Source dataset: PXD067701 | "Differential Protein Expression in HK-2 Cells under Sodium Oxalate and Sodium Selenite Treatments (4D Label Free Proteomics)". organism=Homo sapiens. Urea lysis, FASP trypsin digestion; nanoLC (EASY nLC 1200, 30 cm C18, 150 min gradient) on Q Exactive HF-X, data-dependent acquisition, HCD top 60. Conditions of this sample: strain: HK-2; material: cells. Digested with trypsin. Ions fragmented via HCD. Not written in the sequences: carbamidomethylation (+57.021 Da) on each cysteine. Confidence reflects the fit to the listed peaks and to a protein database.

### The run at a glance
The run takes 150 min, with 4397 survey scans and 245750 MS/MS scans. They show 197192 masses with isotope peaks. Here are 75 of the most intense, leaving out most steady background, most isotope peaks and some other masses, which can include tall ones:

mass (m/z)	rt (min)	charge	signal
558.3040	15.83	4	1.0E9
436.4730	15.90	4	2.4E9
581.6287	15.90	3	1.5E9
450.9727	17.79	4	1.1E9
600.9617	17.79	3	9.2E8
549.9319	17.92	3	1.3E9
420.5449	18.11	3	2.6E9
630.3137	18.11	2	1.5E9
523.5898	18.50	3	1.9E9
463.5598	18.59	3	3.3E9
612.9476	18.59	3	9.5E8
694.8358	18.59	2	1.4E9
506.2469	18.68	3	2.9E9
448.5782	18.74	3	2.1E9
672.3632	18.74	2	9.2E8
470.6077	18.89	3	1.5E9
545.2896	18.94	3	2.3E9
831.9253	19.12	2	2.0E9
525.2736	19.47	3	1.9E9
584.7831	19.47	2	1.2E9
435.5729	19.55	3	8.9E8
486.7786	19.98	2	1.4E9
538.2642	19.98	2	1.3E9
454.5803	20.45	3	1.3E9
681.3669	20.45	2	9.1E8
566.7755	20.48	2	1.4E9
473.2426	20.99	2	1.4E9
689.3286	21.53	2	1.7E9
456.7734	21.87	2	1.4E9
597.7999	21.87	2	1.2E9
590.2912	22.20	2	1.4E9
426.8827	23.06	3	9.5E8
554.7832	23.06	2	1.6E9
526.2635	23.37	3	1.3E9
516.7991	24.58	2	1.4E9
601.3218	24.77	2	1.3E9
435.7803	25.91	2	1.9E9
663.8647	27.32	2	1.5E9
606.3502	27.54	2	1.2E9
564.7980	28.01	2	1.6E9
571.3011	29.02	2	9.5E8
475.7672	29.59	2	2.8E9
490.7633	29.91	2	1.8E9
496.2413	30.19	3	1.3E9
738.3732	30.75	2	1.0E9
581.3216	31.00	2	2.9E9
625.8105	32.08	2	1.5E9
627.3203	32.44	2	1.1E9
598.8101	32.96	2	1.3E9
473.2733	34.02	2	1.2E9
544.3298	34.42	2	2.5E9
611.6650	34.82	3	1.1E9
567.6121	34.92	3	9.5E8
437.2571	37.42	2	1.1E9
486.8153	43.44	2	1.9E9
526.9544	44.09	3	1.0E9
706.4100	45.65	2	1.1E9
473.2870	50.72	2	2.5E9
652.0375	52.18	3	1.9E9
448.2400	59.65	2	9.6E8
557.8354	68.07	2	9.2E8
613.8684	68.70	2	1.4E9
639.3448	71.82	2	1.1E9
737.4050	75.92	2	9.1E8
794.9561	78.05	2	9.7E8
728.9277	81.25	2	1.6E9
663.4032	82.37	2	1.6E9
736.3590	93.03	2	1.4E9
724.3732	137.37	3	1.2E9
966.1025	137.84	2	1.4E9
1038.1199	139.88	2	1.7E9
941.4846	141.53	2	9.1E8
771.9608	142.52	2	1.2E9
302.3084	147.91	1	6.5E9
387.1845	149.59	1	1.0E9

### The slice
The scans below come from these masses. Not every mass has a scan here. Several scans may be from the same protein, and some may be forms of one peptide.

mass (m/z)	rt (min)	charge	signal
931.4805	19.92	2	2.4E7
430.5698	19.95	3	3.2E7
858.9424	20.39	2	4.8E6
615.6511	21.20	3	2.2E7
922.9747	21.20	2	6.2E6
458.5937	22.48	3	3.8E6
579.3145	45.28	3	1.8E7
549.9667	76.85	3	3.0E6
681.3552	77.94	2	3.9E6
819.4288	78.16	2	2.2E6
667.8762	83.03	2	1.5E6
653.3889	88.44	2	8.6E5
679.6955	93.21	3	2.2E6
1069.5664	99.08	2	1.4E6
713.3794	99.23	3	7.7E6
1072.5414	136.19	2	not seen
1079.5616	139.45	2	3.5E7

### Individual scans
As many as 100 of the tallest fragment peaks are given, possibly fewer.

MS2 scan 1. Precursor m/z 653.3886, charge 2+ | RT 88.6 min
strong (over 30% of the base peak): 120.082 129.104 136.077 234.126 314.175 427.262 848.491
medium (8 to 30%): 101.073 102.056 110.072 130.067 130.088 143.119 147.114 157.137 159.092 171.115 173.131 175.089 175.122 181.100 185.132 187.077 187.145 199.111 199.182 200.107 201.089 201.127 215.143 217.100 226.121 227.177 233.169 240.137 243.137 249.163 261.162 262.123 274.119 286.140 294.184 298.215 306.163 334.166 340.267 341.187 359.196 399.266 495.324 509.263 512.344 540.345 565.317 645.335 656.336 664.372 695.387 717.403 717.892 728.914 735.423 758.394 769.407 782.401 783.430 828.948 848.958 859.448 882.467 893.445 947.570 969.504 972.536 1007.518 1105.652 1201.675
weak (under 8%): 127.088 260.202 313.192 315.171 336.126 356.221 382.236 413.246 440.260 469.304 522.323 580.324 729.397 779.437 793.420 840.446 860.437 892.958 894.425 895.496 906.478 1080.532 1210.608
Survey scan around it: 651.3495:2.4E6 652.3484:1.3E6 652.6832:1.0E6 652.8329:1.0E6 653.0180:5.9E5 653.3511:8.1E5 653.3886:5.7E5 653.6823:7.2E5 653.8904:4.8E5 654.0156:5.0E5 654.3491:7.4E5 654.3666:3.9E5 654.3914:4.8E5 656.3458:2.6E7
Sequence: VTGTVLAVFGSVR [high, 99%]
From: DNA polymerase delta subunit 2 (POLD2, P49005)
Fragment annotation:
imm F	120.08
a2	173.13
y1	175.12
b2	201.13
b3-H2O	240.14
b4-H2O	341.19
b4	359.20
b5-H2O	440.26
y5	565.32
y6	664.37
y7-H2O	717.40
y7	735.42
y8	848.49
y9	947.57
y11	1105.65

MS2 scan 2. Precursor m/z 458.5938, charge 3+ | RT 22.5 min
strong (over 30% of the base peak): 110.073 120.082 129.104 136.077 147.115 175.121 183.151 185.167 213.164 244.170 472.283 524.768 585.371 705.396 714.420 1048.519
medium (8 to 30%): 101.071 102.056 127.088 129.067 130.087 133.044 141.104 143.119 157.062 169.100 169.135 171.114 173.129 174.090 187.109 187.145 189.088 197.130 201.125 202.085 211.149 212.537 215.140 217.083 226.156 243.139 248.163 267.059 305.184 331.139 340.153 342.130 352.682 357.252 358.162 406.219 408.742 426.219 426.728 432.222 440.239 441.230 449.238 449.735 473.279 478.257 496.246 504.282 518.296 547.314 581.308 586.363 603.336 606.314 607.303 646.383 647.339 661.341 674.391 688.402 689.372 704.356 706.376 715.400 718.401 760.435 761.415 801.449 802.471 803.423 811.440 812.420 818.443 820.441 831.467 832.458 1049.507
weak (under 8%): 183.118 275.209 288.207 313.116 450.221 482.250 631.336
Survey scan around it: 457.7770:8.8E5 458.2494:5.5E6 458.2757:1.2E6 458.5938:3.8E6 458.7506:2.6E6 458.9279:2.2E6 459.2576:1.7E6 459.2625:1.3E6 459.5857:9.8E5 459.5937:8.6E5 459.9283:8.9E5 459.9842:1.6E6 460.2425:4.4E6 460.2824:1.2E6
Sequence: IVIGCALEDQKK [high, 99%]
From: BAG family molecular chaperone regulator 2 (BAG2, O95816)
Fragment annotation:
imm Q	101.07
imm E	102.06
y1-H2O	129.10
y1-NH3	130.09
imm C(cam)	133.04
y1	147.12
a2	185.17
b2	213.16
y2	275.21
y8++	496.25
y4	518.30
y9++	524.77
y10++	581.31
y5	647.34
y6	760.44
y7	831.47
y9	1048.52

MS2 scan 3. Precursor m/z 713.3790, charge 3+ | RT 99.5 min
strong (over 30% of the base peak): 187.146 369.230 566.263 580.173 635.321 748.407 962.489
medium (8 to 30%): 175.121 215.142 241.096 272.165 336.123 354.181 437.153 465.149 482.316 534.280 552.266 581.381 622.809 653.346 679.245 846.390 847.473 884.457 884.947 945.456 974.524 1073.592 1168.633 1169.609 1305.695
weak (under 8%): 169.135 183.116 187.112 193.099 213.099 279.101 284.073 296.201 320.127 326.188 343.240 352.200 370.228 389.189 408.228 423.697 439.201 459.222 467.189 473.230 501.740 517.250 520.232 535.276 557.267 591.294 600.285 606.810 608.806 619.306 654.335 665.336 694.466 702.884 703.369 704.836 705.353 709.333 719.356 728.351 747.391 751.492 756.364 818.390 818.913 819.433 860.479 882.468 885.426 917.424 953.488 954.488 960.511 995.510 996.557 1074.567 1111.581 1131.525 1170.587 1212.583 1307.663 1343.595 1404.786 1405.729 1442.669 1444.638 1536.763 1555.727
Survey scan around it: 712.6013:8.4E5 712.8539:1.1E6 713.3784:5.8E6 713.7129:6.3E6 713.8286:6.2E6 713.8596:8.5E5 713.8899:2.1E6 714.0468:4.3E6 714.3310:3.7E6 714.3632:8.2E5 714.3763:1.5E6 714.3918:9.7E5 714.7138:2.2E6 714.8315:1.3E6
Sequence: TIGVMTMVHGDNMGLVLPPR [high, 99%]
From: Bifunctional glutamate/proline--tRNA ligase (EPRS1, P07814)
Fragment annotation:
y1	175.12
a2	187.15
b2	215.14
b3	272.17
y3-NH3	352.20
y3	369.23
internal GVMT	389.19
y4	482.32
y5	581.38
y12++	653.35
y6	694.47
y13++	702.88
y7	751.49
y15++	818.91
y16++	884.46
b17++	885.43
y18-H2O++	953.49
y18++	962.49
y9	996.56
y10	1111.58
y11	1168.63
y12	1305.70
b14	1444.64

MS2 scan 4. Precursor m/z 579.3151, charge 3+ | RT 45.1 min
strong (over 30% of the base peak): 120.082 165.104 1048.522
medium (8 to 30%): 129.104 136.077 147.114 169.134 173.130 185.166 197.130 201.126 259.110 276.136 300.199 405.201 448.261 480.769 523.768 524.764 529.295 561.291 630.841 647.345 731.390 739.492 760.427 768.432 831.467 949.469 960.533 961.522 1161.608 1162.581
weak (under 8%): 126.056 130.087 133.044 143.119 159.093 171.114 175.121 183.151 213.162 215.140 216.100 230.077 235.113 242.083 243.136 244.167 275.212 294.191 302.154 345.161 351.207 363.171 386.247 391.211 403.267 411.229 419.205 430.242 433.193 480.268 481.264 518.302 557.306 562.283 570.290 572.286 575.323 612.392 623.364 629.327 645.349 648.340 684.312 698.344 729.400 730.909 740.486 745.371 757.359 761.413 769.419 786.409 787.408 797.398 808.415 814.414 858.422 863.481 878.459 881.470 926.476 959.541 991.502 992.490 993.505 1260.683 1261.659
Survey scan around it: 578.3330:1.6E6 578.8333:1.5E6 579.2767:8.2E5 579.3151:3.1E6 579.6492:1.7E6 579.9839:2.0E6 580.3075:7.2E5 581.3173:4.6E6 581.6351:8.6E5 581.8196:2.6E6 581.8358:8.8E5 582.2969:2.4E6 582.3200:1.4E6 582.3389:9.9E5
Compared with scan 2, this peptide measures about 362.16 Da heavier. Recurring here: that scan's y1, y2, y4, y5, y6, y7, y9 and y9++. Shifted by that mass: that scan's b2 to 575.32 (b5 here).
Sequence: FQSIVIGCALEDQKK [high, 99%]
From: BAG family molecular chaperone regulator 2 (BAG2, O95816)
Fragment annotation:
imm F	120.08
y1-H2O	129.10
y1-NH3	130.09
imm C(cam)	133.04
y1	147.11
b2-NH3	259.11
y2	275.21
b2	276.14
b3-H2O	345.16
b3	363.17
y3-NH3	386.25
y3	403.27
y4	518.30
y9++	524.76
b5	575.32
y5-H2O	629.33
y11++	630.84
y5	647.35
y13++	730.91
y6	760.43
b14-H2O++	786.41
y7	831.47
y8	991.50
y9	1048.52
y10	1161.61
y11	1260.68

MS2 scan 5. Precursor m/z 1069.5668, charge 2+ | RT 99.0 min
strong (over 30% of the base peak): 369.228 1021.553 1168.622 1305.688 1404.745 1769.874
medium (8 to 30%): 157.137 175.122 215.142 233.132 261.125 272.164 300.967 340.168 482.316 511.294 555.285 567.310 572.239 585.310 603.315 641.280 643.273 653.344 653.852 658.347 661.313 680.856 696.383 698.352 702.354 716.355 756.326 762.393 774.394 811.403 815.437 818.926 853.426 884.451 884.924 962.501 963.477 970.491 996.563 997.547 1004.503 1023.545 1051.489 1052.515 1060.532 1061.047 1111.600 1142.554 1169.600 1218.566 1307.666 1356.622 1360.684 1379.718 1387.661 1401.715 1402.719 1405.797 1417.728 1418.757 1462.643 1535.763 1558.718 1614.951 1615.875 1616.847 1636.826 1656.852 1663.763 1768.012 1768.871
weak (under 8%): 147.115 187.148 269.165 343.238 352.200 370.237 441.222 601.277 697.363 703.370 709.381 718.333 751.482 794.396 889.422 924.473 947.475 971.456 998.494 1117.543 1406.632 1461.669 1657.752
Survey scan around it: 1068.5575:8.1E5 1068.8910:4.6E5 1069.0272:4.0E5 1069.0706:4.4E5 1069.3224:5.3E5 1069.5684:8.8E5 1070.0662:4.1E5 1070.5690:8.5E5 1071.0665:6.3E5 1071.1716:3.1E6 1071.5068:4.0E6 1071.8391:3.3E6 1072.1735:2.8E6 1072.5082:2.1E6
Same neutral mass as scan 3, at another charge. Shared peaks include scan 3's y9, y10, y11, y12, y12++, y15++, y16++ and y18++.
Sequence: TIGVMTMVHGDNMGLVLPPR [high, 99%]
From: Bifunctional glutamate/proline--tRNA ligase (EPRS1, P07814)
Fragment annotation:
y1	175.12
a2	187.15
b2	215.14
b3	272.16
y3-NH3	352.20
y3	369.23
y4	482.32
b6-H2O	585.31
b6	603.32
y12++	653.34
y12++ iso1	653.85
b7-H2O	716.36
y7	751.48
b8-H2O	815.44
y15++	818.93
y16++	884.45
y18++	962.50
b9	970.49
y9	996.56
precursor-H2O++	1060.53
precursor-NH3++	1061.05
y10	1111.60
b11	1142.55
y11	1168.62
y12	1305.69
y13	1404.75
y14	1535.76
y15	1636.83
b17	1769.87

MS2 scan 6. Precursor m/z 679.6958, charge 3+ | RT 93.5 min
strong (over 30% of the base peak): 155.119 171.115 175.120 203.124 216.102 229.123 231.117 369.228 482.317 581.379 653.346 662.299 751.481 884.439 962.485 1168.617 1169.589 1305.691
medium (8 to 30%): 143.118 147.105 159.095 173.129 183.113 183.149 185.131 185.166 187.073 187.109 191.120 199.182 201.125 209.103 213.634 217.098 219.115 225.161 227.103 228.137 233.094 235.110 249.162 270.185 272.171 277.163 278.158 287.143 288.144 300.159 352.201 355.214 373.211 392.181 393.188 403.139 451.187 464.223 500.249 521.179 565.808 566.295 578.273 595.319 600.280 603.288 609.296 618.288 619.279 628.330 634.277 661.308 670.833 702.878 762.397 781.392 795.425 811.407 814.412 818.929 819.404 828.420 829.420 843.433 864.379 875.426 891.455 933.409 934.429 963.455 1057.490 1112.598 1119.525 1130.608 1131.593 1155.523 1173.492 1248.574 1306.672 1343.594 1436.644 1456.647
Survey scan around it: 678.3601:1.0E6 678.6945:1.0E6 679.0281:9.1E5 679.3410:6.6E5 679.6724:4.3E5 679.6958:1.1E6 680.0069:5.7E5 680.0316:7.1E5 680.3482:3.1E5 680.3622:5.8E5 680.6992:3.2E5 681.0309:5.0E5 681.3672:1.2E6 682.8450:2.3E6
Against scan 3, the neutral mass is about 101.05 Da lighter. Recurring here: scan 3's y7, y11, y12, y12++, y13++, y15++, y16++ and y18++. Moved by the same mass: scan 3's b3 to 171.12 (b2 here), b14 to 1343.59 (b13 here).
Sequence: IGVMTMVHGDNMGLVLPPR [high, 99%]
From: Bifunctional glutamate/proline--tRNA ligase (EPRS1, P07814)
Fragment annotation:
a2	143.12
b2	171.12
y1	175.12
b3	270.19
y2	272.17
y3-NH3	352.20
y3	369.23
y4	482.32
b11++	578.27
y5	581.38
y12++	653.35
y13++	702.88
y7	751.48
y15++	818.93
y16-H2O++	875.43
y16++	884.44
y18++	962.49
b11	1155.52
y11	1168.62
y12	1305.69
b13	1343.59
b14	1456.65

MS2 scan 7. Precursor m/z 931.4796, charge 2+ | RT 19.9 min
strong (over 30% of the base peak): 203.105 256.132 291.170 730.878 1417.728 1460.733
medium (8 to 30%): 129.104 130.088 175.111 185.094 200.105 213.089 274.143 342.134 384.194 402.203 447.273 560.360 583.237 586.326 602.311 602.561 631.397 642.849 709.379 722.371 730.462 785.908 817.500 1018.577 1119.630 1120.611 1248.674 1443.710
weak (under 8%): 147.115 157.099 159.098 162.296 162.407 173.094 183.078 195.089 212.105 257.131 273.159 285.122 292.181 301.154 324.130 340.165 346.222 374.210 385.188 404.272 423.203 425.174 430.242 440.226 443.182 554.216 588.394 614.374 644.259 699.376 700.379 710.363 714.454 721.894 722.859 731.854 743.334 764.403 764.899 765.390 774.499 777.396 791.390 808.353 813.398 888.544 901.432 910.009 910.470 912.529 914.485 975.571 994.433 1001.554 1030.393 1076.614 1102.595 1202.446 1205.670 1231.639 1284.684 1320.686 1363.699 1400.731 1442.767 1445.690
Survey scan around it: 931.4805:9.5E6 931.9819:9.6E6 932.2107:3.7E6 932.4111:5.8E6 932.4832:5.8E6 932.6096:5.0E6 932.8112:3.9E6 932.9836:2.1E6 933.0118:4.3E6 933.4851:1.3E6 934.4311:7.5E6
Sequence: none found

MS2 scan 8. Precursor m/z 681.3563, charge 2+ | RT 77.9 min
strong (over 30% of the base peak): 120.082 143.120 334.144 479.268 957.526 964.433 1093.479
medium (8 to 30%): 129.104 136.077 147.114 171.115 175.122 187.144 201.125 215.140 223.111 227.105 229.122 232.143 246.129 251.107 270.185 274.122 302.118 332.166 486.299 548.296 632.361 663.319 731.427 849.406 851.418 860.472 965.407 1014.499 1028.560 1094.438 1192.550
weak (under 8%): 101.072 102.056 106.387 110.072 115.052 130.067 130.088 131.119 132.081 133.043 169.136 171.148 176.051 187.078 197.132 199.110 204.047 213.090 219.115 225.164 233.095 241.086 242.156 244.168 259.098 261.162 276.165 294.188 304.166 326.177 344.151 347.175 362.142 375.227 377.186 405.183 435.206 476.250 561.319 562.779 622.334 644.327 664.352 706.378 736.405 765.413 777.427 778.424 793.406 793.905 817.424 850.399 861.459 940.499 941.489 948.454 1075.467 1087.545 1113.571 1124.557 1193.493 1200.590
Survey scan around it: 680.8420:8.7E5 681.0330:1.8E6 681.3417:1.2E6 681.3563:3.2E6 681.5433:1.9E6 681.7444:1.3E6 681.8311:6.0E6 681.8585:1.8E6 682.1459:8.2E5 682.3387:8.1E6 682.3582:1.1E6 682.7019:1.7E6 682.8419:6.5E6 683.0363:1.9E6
Sequence: ADFAPEVAWVTR [high, 99%]
From: Bifunctional glutamate/proline--tRNA ligase (EPRS1, P07814)
Fragment annotation:
imm E	102.06
imm F	120.08
y1	175.12
y2	276.17
internal PEV	326.18
b3	334.14
a4	377.19
b4	405.18
y8++	479.27
y4	561.32
y5	632.36
y6	731.43
y7	860.47
y8-NH3	940.50
y8	957.53
y9	1028.56

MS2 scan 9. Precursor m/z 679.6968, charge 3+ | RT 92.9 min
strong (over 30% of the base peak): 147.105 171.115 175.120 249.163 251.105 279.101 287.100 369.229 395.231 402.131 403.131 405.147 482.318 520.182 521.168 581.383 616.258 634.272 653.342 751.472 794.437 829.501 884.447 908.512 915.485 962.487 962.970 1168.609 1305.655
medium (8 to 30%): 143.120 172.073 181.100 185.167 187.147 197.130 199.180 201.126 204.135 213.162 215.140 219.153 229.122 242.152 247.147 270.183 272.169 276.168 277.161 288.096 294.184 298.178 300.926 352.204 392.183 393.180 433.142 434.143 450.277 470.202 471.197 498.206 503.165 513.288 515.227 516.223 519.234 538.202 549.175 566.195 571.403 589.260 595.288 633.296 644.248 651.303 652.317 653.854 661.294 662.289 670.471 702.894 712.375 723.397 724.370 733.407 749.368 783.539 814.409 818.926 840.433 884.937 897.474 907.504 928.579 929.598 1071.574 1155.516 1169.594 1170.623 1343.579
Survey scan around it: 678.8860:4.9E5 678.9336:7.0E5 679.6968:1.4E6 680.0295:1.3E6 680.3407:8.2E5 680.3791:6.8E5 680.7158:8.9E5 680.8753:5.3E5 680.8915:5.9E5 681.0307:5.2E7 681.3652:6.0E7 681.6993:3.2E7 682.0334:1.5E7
Same precursor as scan 6. Recurring here: that scan's y3, y5, y7, y11, y12++, y15++, y16++ and y18++.
Sequence: IGVMTMVHGDNMGLVLPPR [high, 99%]
From: Bifunctional glutamate/proline--tRNA ligase (EPRS1, P07814)
Fragment annotation:
a2	143.12
b2	171.12
y1	175.12
b3	270.18
y2	272.17
internal GDN	287.10
y3-NH3	352.20
y3	369.23
y5	581.38
y12++	653.34
y7	751.47
y15++	818.93
y16++	884.45
y18++	962.49
b11	1155.52
y11	1168.61
y12	1305.66
b13	1343.58

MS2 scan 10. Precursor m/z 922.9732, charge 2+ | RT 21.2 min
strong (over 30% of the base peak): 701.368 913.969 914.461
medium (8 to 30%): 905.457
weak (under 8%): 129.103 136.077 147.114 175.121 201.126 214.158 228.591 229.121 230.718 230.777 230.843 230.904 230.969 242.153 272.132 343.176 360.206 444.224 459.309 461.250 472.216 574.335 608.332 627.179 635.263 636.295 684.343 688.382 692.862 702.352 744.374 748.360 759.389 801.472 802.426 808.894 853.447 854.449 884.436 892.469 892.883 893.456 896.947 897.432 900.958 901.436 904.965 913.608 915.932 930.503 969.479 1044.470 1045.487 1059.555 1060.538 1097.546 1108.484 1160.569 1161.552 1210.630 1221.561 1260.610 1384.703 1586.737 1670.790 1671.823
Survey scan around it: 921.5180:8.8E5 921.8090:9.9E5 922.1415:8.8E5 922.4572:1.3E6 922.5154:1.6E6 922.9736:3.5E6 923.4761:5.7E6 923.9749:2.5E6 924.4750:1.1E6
Sequence: QISDGEREELNLTANR [high, 99%]
From: BAG family molecular chaperone regulator 2 (BAG2, O95816)
Fragment annotation:
y1	175.12
internal IS	201.13
a2	214.16
b2	242.15
y2-NH3	272.13
y3-NH3	343.18
y3	360.21
y4-NH3	444.22
y4	461.25
y5	574.34
y10++	608.33
b11++	636.30
b12-NH3++	684.34
y6	688.38
y12-NH3++	692.86
y12++	701.37
y7	801.47
b8-H2O	897.43
precursor-H2O++	913.97
precursor-NH3++	914.46
y8	930.50
b9	1044.47
y9	1059.56
y12-NH3	1384.70
y14-NH3	1586.74
b15	1670.79

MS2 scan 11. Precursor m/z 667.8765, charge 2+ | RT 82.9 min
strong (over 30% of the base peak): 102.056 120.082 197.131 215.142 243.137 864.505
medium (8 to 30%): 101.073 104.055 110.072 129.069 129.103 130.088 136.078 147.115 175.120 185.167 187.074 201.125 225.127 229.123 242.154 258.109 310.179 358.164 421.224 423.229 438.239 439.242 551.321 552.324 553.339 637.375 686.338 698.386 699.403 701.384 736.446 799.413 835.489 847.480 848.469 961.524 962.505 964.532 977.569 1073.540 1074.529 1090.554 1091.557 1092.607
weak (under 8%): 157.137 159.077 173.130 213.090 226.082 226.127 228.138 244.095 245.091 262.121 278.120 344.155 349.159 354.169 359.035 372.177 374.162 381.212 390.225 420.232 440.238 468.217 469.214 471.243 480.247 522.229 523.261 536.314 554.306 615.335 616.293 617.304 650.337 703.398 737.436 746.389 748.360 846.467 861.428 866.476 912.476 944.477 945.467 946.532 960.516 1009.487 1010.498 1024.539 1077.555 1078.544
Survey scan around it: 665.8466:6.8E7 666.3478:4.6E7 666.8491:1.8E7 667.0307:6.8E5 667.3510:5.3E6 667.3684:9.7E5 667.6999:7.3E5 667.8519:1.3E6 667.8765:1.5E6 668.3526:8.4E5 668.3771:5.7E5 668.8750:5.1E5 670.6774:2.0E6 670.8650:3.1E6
Sequence: LEDIQVTLFTR [high, 99%]
From: Bifunctional glutamate/proline--tRNA ligase (EPRS1, P07814)
Fragment annotation:
imm Q	101.07
imm E	102.06
imm F	120.08
y1	175.12
a2	215.14
b2-H2O	225.13
b2	243.14
y5-H2O++	310.18
b3	358.16
y3	423.23
b4	471.24
y4	536.31
y5	637.38
b6	698.39
y6	736.45
b7	799.41
y7-H2O	846.47
y7-NH3	847.48
y7	864.51
y8	977.57
y9	1092.61

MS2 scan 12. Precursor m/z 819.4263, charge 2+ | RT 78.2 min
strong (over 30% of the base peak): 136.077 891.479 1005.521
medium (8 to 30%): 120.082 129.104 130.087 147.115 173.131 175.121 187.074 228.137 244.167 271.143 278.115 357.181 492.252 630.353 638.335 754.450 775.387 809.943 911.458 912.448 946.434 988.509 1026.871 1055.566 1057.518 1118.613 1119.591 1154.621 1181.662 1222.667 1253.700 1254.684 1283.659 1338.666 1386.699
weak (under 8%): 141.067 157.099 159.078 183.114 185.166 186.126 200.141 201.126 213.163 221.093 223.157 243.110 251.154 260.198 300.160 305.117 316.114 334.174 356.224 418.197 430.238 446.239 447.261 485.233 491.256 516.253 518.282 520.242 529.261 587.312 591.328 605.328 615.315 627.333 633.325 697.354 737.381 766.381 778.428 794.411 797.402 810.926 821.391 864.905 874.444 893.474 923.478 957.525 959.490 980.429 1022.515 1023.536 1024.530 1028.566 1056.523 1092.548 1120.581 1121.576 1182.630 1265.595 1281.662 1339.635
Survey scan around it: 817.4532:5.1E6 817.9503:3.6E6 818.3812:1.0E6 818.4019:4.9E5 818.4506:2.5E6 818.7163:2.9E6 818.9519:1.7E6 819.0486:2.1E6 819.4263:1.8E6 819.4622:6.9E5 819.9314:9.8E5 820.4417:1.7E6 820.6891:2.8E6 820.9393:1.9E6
Sequence: GELGYLNPGVFTQSR [high, 99%]
From: Vitamin K-dependent gamma-carboxylase (GGCX, P38435)
Fragment annotation:
imm F	120.08
imm Y	136.08
a2	159.08
y1	175.12
b2	187.07
b3	300.16
b4	357.18
y8++	446.24
internal LGYL	447.26
y4	491.26
a5	492.25
b5	520.24
b6-H2O	615.32
b6	633.33
y5	638.34
y6	737.38
y7	794.41
precursor-NH3++	810.93
y8-NH3	874.44
y8	891.48
y9-NH3	988.51
y9	1005.52
y10	1118.61
y11	1281.66
y12	1338.67

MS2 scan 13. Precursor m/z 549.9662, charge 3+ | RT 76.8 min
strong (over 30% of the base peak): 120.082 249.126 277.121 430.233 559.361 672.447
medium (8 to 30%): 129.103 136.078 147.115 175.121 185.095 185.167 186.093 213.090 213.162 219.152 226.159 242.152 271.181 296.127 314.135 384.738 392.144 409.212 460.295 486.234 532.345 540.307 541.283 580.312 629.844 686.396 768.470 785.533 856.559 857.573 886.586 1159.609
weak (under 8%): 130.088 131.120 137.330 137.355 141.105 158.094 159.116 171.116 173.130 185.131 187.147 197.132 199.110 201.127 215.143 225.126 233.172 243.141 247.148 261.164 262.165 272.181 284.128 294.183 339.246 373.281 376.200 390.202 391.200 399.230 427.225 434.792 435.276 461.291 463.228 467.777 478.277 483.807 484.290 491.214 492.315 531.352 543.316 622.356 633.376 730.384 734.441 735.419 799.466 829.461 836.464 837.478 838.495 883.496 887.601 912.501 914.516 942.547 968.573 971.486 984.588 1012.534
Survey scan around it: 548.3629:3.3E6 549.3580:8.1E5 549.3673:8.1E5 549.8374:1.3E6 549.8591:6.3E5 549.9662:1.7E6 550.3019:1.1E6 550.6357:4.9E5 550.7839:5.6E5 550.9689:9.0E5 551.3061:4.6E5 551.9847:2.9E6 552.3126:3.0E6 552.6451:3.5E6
Sequence: FEIVFEDPKIPGEK [high, 99%]
From: Bifunctional glutamate/proline--tRNA ligase (EPRS1, P07814)
Fragment annotation:
imm F	120.08
y1-H2O	129.10
y1-NH3	130.09
y1	147.12
a2	249.13
b2	277.12
internal PGE	284.13
y7++	384.74
b3	390.20
y4	430.23
y5	543.32
y10++	580.31
y11++	629.84
y7	768.47
y8	883.50
y9	1012.53
y10	1159.61

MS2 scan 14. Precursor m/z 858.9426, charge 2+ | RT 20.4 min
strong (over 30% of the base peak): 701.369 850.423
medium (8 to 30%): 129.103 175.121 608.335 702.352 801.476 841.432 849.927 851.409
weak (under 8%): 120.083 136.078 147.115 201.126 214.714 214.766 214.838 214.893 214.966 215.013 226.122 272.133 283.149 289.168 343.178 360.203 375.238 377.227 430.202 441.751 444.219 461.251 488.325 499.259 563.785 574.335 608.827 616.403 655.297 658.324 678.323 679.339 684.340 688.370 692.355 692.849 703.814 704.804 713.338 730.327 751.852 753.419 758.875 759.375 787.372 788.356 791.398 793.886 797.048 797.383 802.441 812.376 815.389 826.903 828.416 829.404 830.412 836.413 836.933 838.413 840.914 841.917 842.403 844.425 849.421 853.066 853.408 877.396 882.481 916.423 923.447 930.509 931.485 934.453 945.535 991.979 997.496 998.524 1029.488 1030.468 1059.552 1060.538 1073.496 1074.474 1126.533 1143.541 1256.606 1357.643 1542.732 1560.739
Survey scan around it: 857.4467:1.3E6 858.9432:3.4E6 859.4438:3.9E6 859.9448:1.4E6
Against scan 10, this peptide measures about 128.06 Da lighter. The peaks in common include that scan's y4, y5, y6, y7, y8, y9, y10++ and y12++. Moved by the same mass: that scan's b9 to 916.42 (b8 here), b15 to 1542.73 (b14 here).
Sequence: ISDGEREELNLTANR [high, 99%]
From: BAG family molecular chaperone regulator 2 (BAG2, O95816)
Fragment annotation:
y1	175.12
b2	201.13
y2-NH3	272.13
y2	289.17
y3-NH3	343.18
y3	360.20
y4-NH3	444.22
y4	461.25
y5	574.34
y10++	608.34
b6	658.32
b12++	679.34
y6	688.37
y12-H2O++	692.36
y12-NH3++	692.85
y12++	701.37
y13++	758.88
a7	759.38
b7	787.37
y14-NH3++	793.89
y7	801.48
precursor-H2O++	849.93
precursor-NH3++	850.42
b8	916.42
y8	930.51
b9	1029.49
y9	1059.55
b10-NH3	1126.53
b10	1143.54
b11	1256.61
b12	1357.64
b14	1542.73

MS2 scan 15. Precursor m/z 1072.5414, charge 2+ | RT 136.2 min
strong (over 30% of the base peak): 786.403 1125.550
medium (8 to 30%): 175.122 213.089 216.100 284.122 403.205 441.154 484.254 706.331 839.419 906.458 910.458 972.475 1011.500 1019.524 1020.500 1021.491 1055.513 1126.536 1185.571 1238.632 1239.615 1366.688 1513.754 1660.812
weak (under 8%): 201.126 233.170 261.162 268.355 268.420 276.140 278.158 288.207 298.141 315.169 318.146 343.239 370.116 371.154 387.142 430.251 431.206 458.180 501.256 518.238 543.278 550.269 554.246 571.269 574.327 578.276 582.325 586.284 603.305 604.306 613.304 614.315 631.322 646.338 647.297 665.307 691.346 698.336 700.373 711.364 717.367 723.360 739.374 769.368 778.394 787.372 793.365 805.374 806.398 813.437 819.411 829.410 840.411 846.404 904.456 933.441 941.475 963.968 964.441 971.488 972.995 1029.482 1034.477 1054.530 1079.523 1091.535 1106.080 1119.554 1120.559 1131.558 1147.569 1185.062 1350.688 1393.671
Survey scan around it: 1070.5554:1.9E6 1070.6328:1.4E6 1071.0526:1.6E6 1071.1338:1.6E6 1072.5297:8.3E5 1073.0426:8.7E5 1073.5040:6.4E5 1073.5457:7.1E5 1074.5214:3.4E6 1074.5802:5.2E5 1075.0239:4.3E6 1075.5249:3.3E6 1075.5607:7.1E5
Sequence: ISPDAFFQINTAGAEMLYR [high, 99%]
From: tRNA (uracil-5-)-methyltransferase homolog B (TRMT2B, Q96GJ1)
Fragment annotation:
y1	175.12
b2	201.13
b5	484.25
b6-H2O	613.30
b6	631.32
y5	711.36
b7	778.39
y7	839.42
b8	906.46
y8	910.46
y17-NH3++	963.97
y17++	972.48
y9	1011.50
b9	1019.52
y10	1125.55
y11	1238.63
y12	1366.69
y13	1513.75
y14	1660.81

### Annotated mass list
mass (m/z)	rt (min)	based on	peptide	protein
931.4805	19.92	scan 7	no label	-
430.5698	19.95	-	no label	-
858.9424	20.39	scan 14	ISDGEREELNLTANR	BAG2
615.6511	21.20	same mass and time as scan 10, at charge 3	QISDGEREELNLTANR	BAG2
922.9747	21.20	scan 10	QISDGEREELNLTANR	BAG2
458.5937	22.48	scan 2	IVIGCALEDQKK	BAG2
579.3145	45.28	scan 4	FQSIVIGCALEDQKK	BAG2
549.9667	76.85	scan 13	FEIVFEDPKIPGEK	EPRS1
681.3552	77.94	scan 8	ADFAPEVAWVTR	EPRS1
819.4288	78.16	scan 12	GELGYLNPGVFTQSR	GGCX
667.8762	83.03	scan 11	LEDIQVTLFTR	EPRS1
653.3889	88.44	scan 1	VTGTVLAVFGSVR	POLD2
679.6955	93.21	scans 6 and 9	IGVMTMVHGDNMGLVLPPR	EPRS1
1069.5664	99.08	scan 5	TIGVMTMVHGDNMGLVLPPR	EPRS1
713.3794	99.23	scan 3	TIGVMTMVHGDNMGLVLPPR	EPRS1
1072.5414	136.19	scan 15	ISPDAFFQINTAGAEMLYR	TRMT2B
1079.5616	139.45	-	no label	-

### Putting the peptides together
- Scans 2, 4, 10 and 14: 4 peptides of BAG family molecular chaperone regulator 2 (BAG2, O95816). These scans cover residues 71-86 and 155-169 of its 211 residues.
- Scans 3, 5, 6, 8, 9, 11 and 13: 5 peptides of Bifunctional glutamate/proline--tRNA ligase (EPRS1, P07814). These scans cover residues 1095-1106, 1252-1265, 1279-1298 and 1405-1415 of its 1512 residues.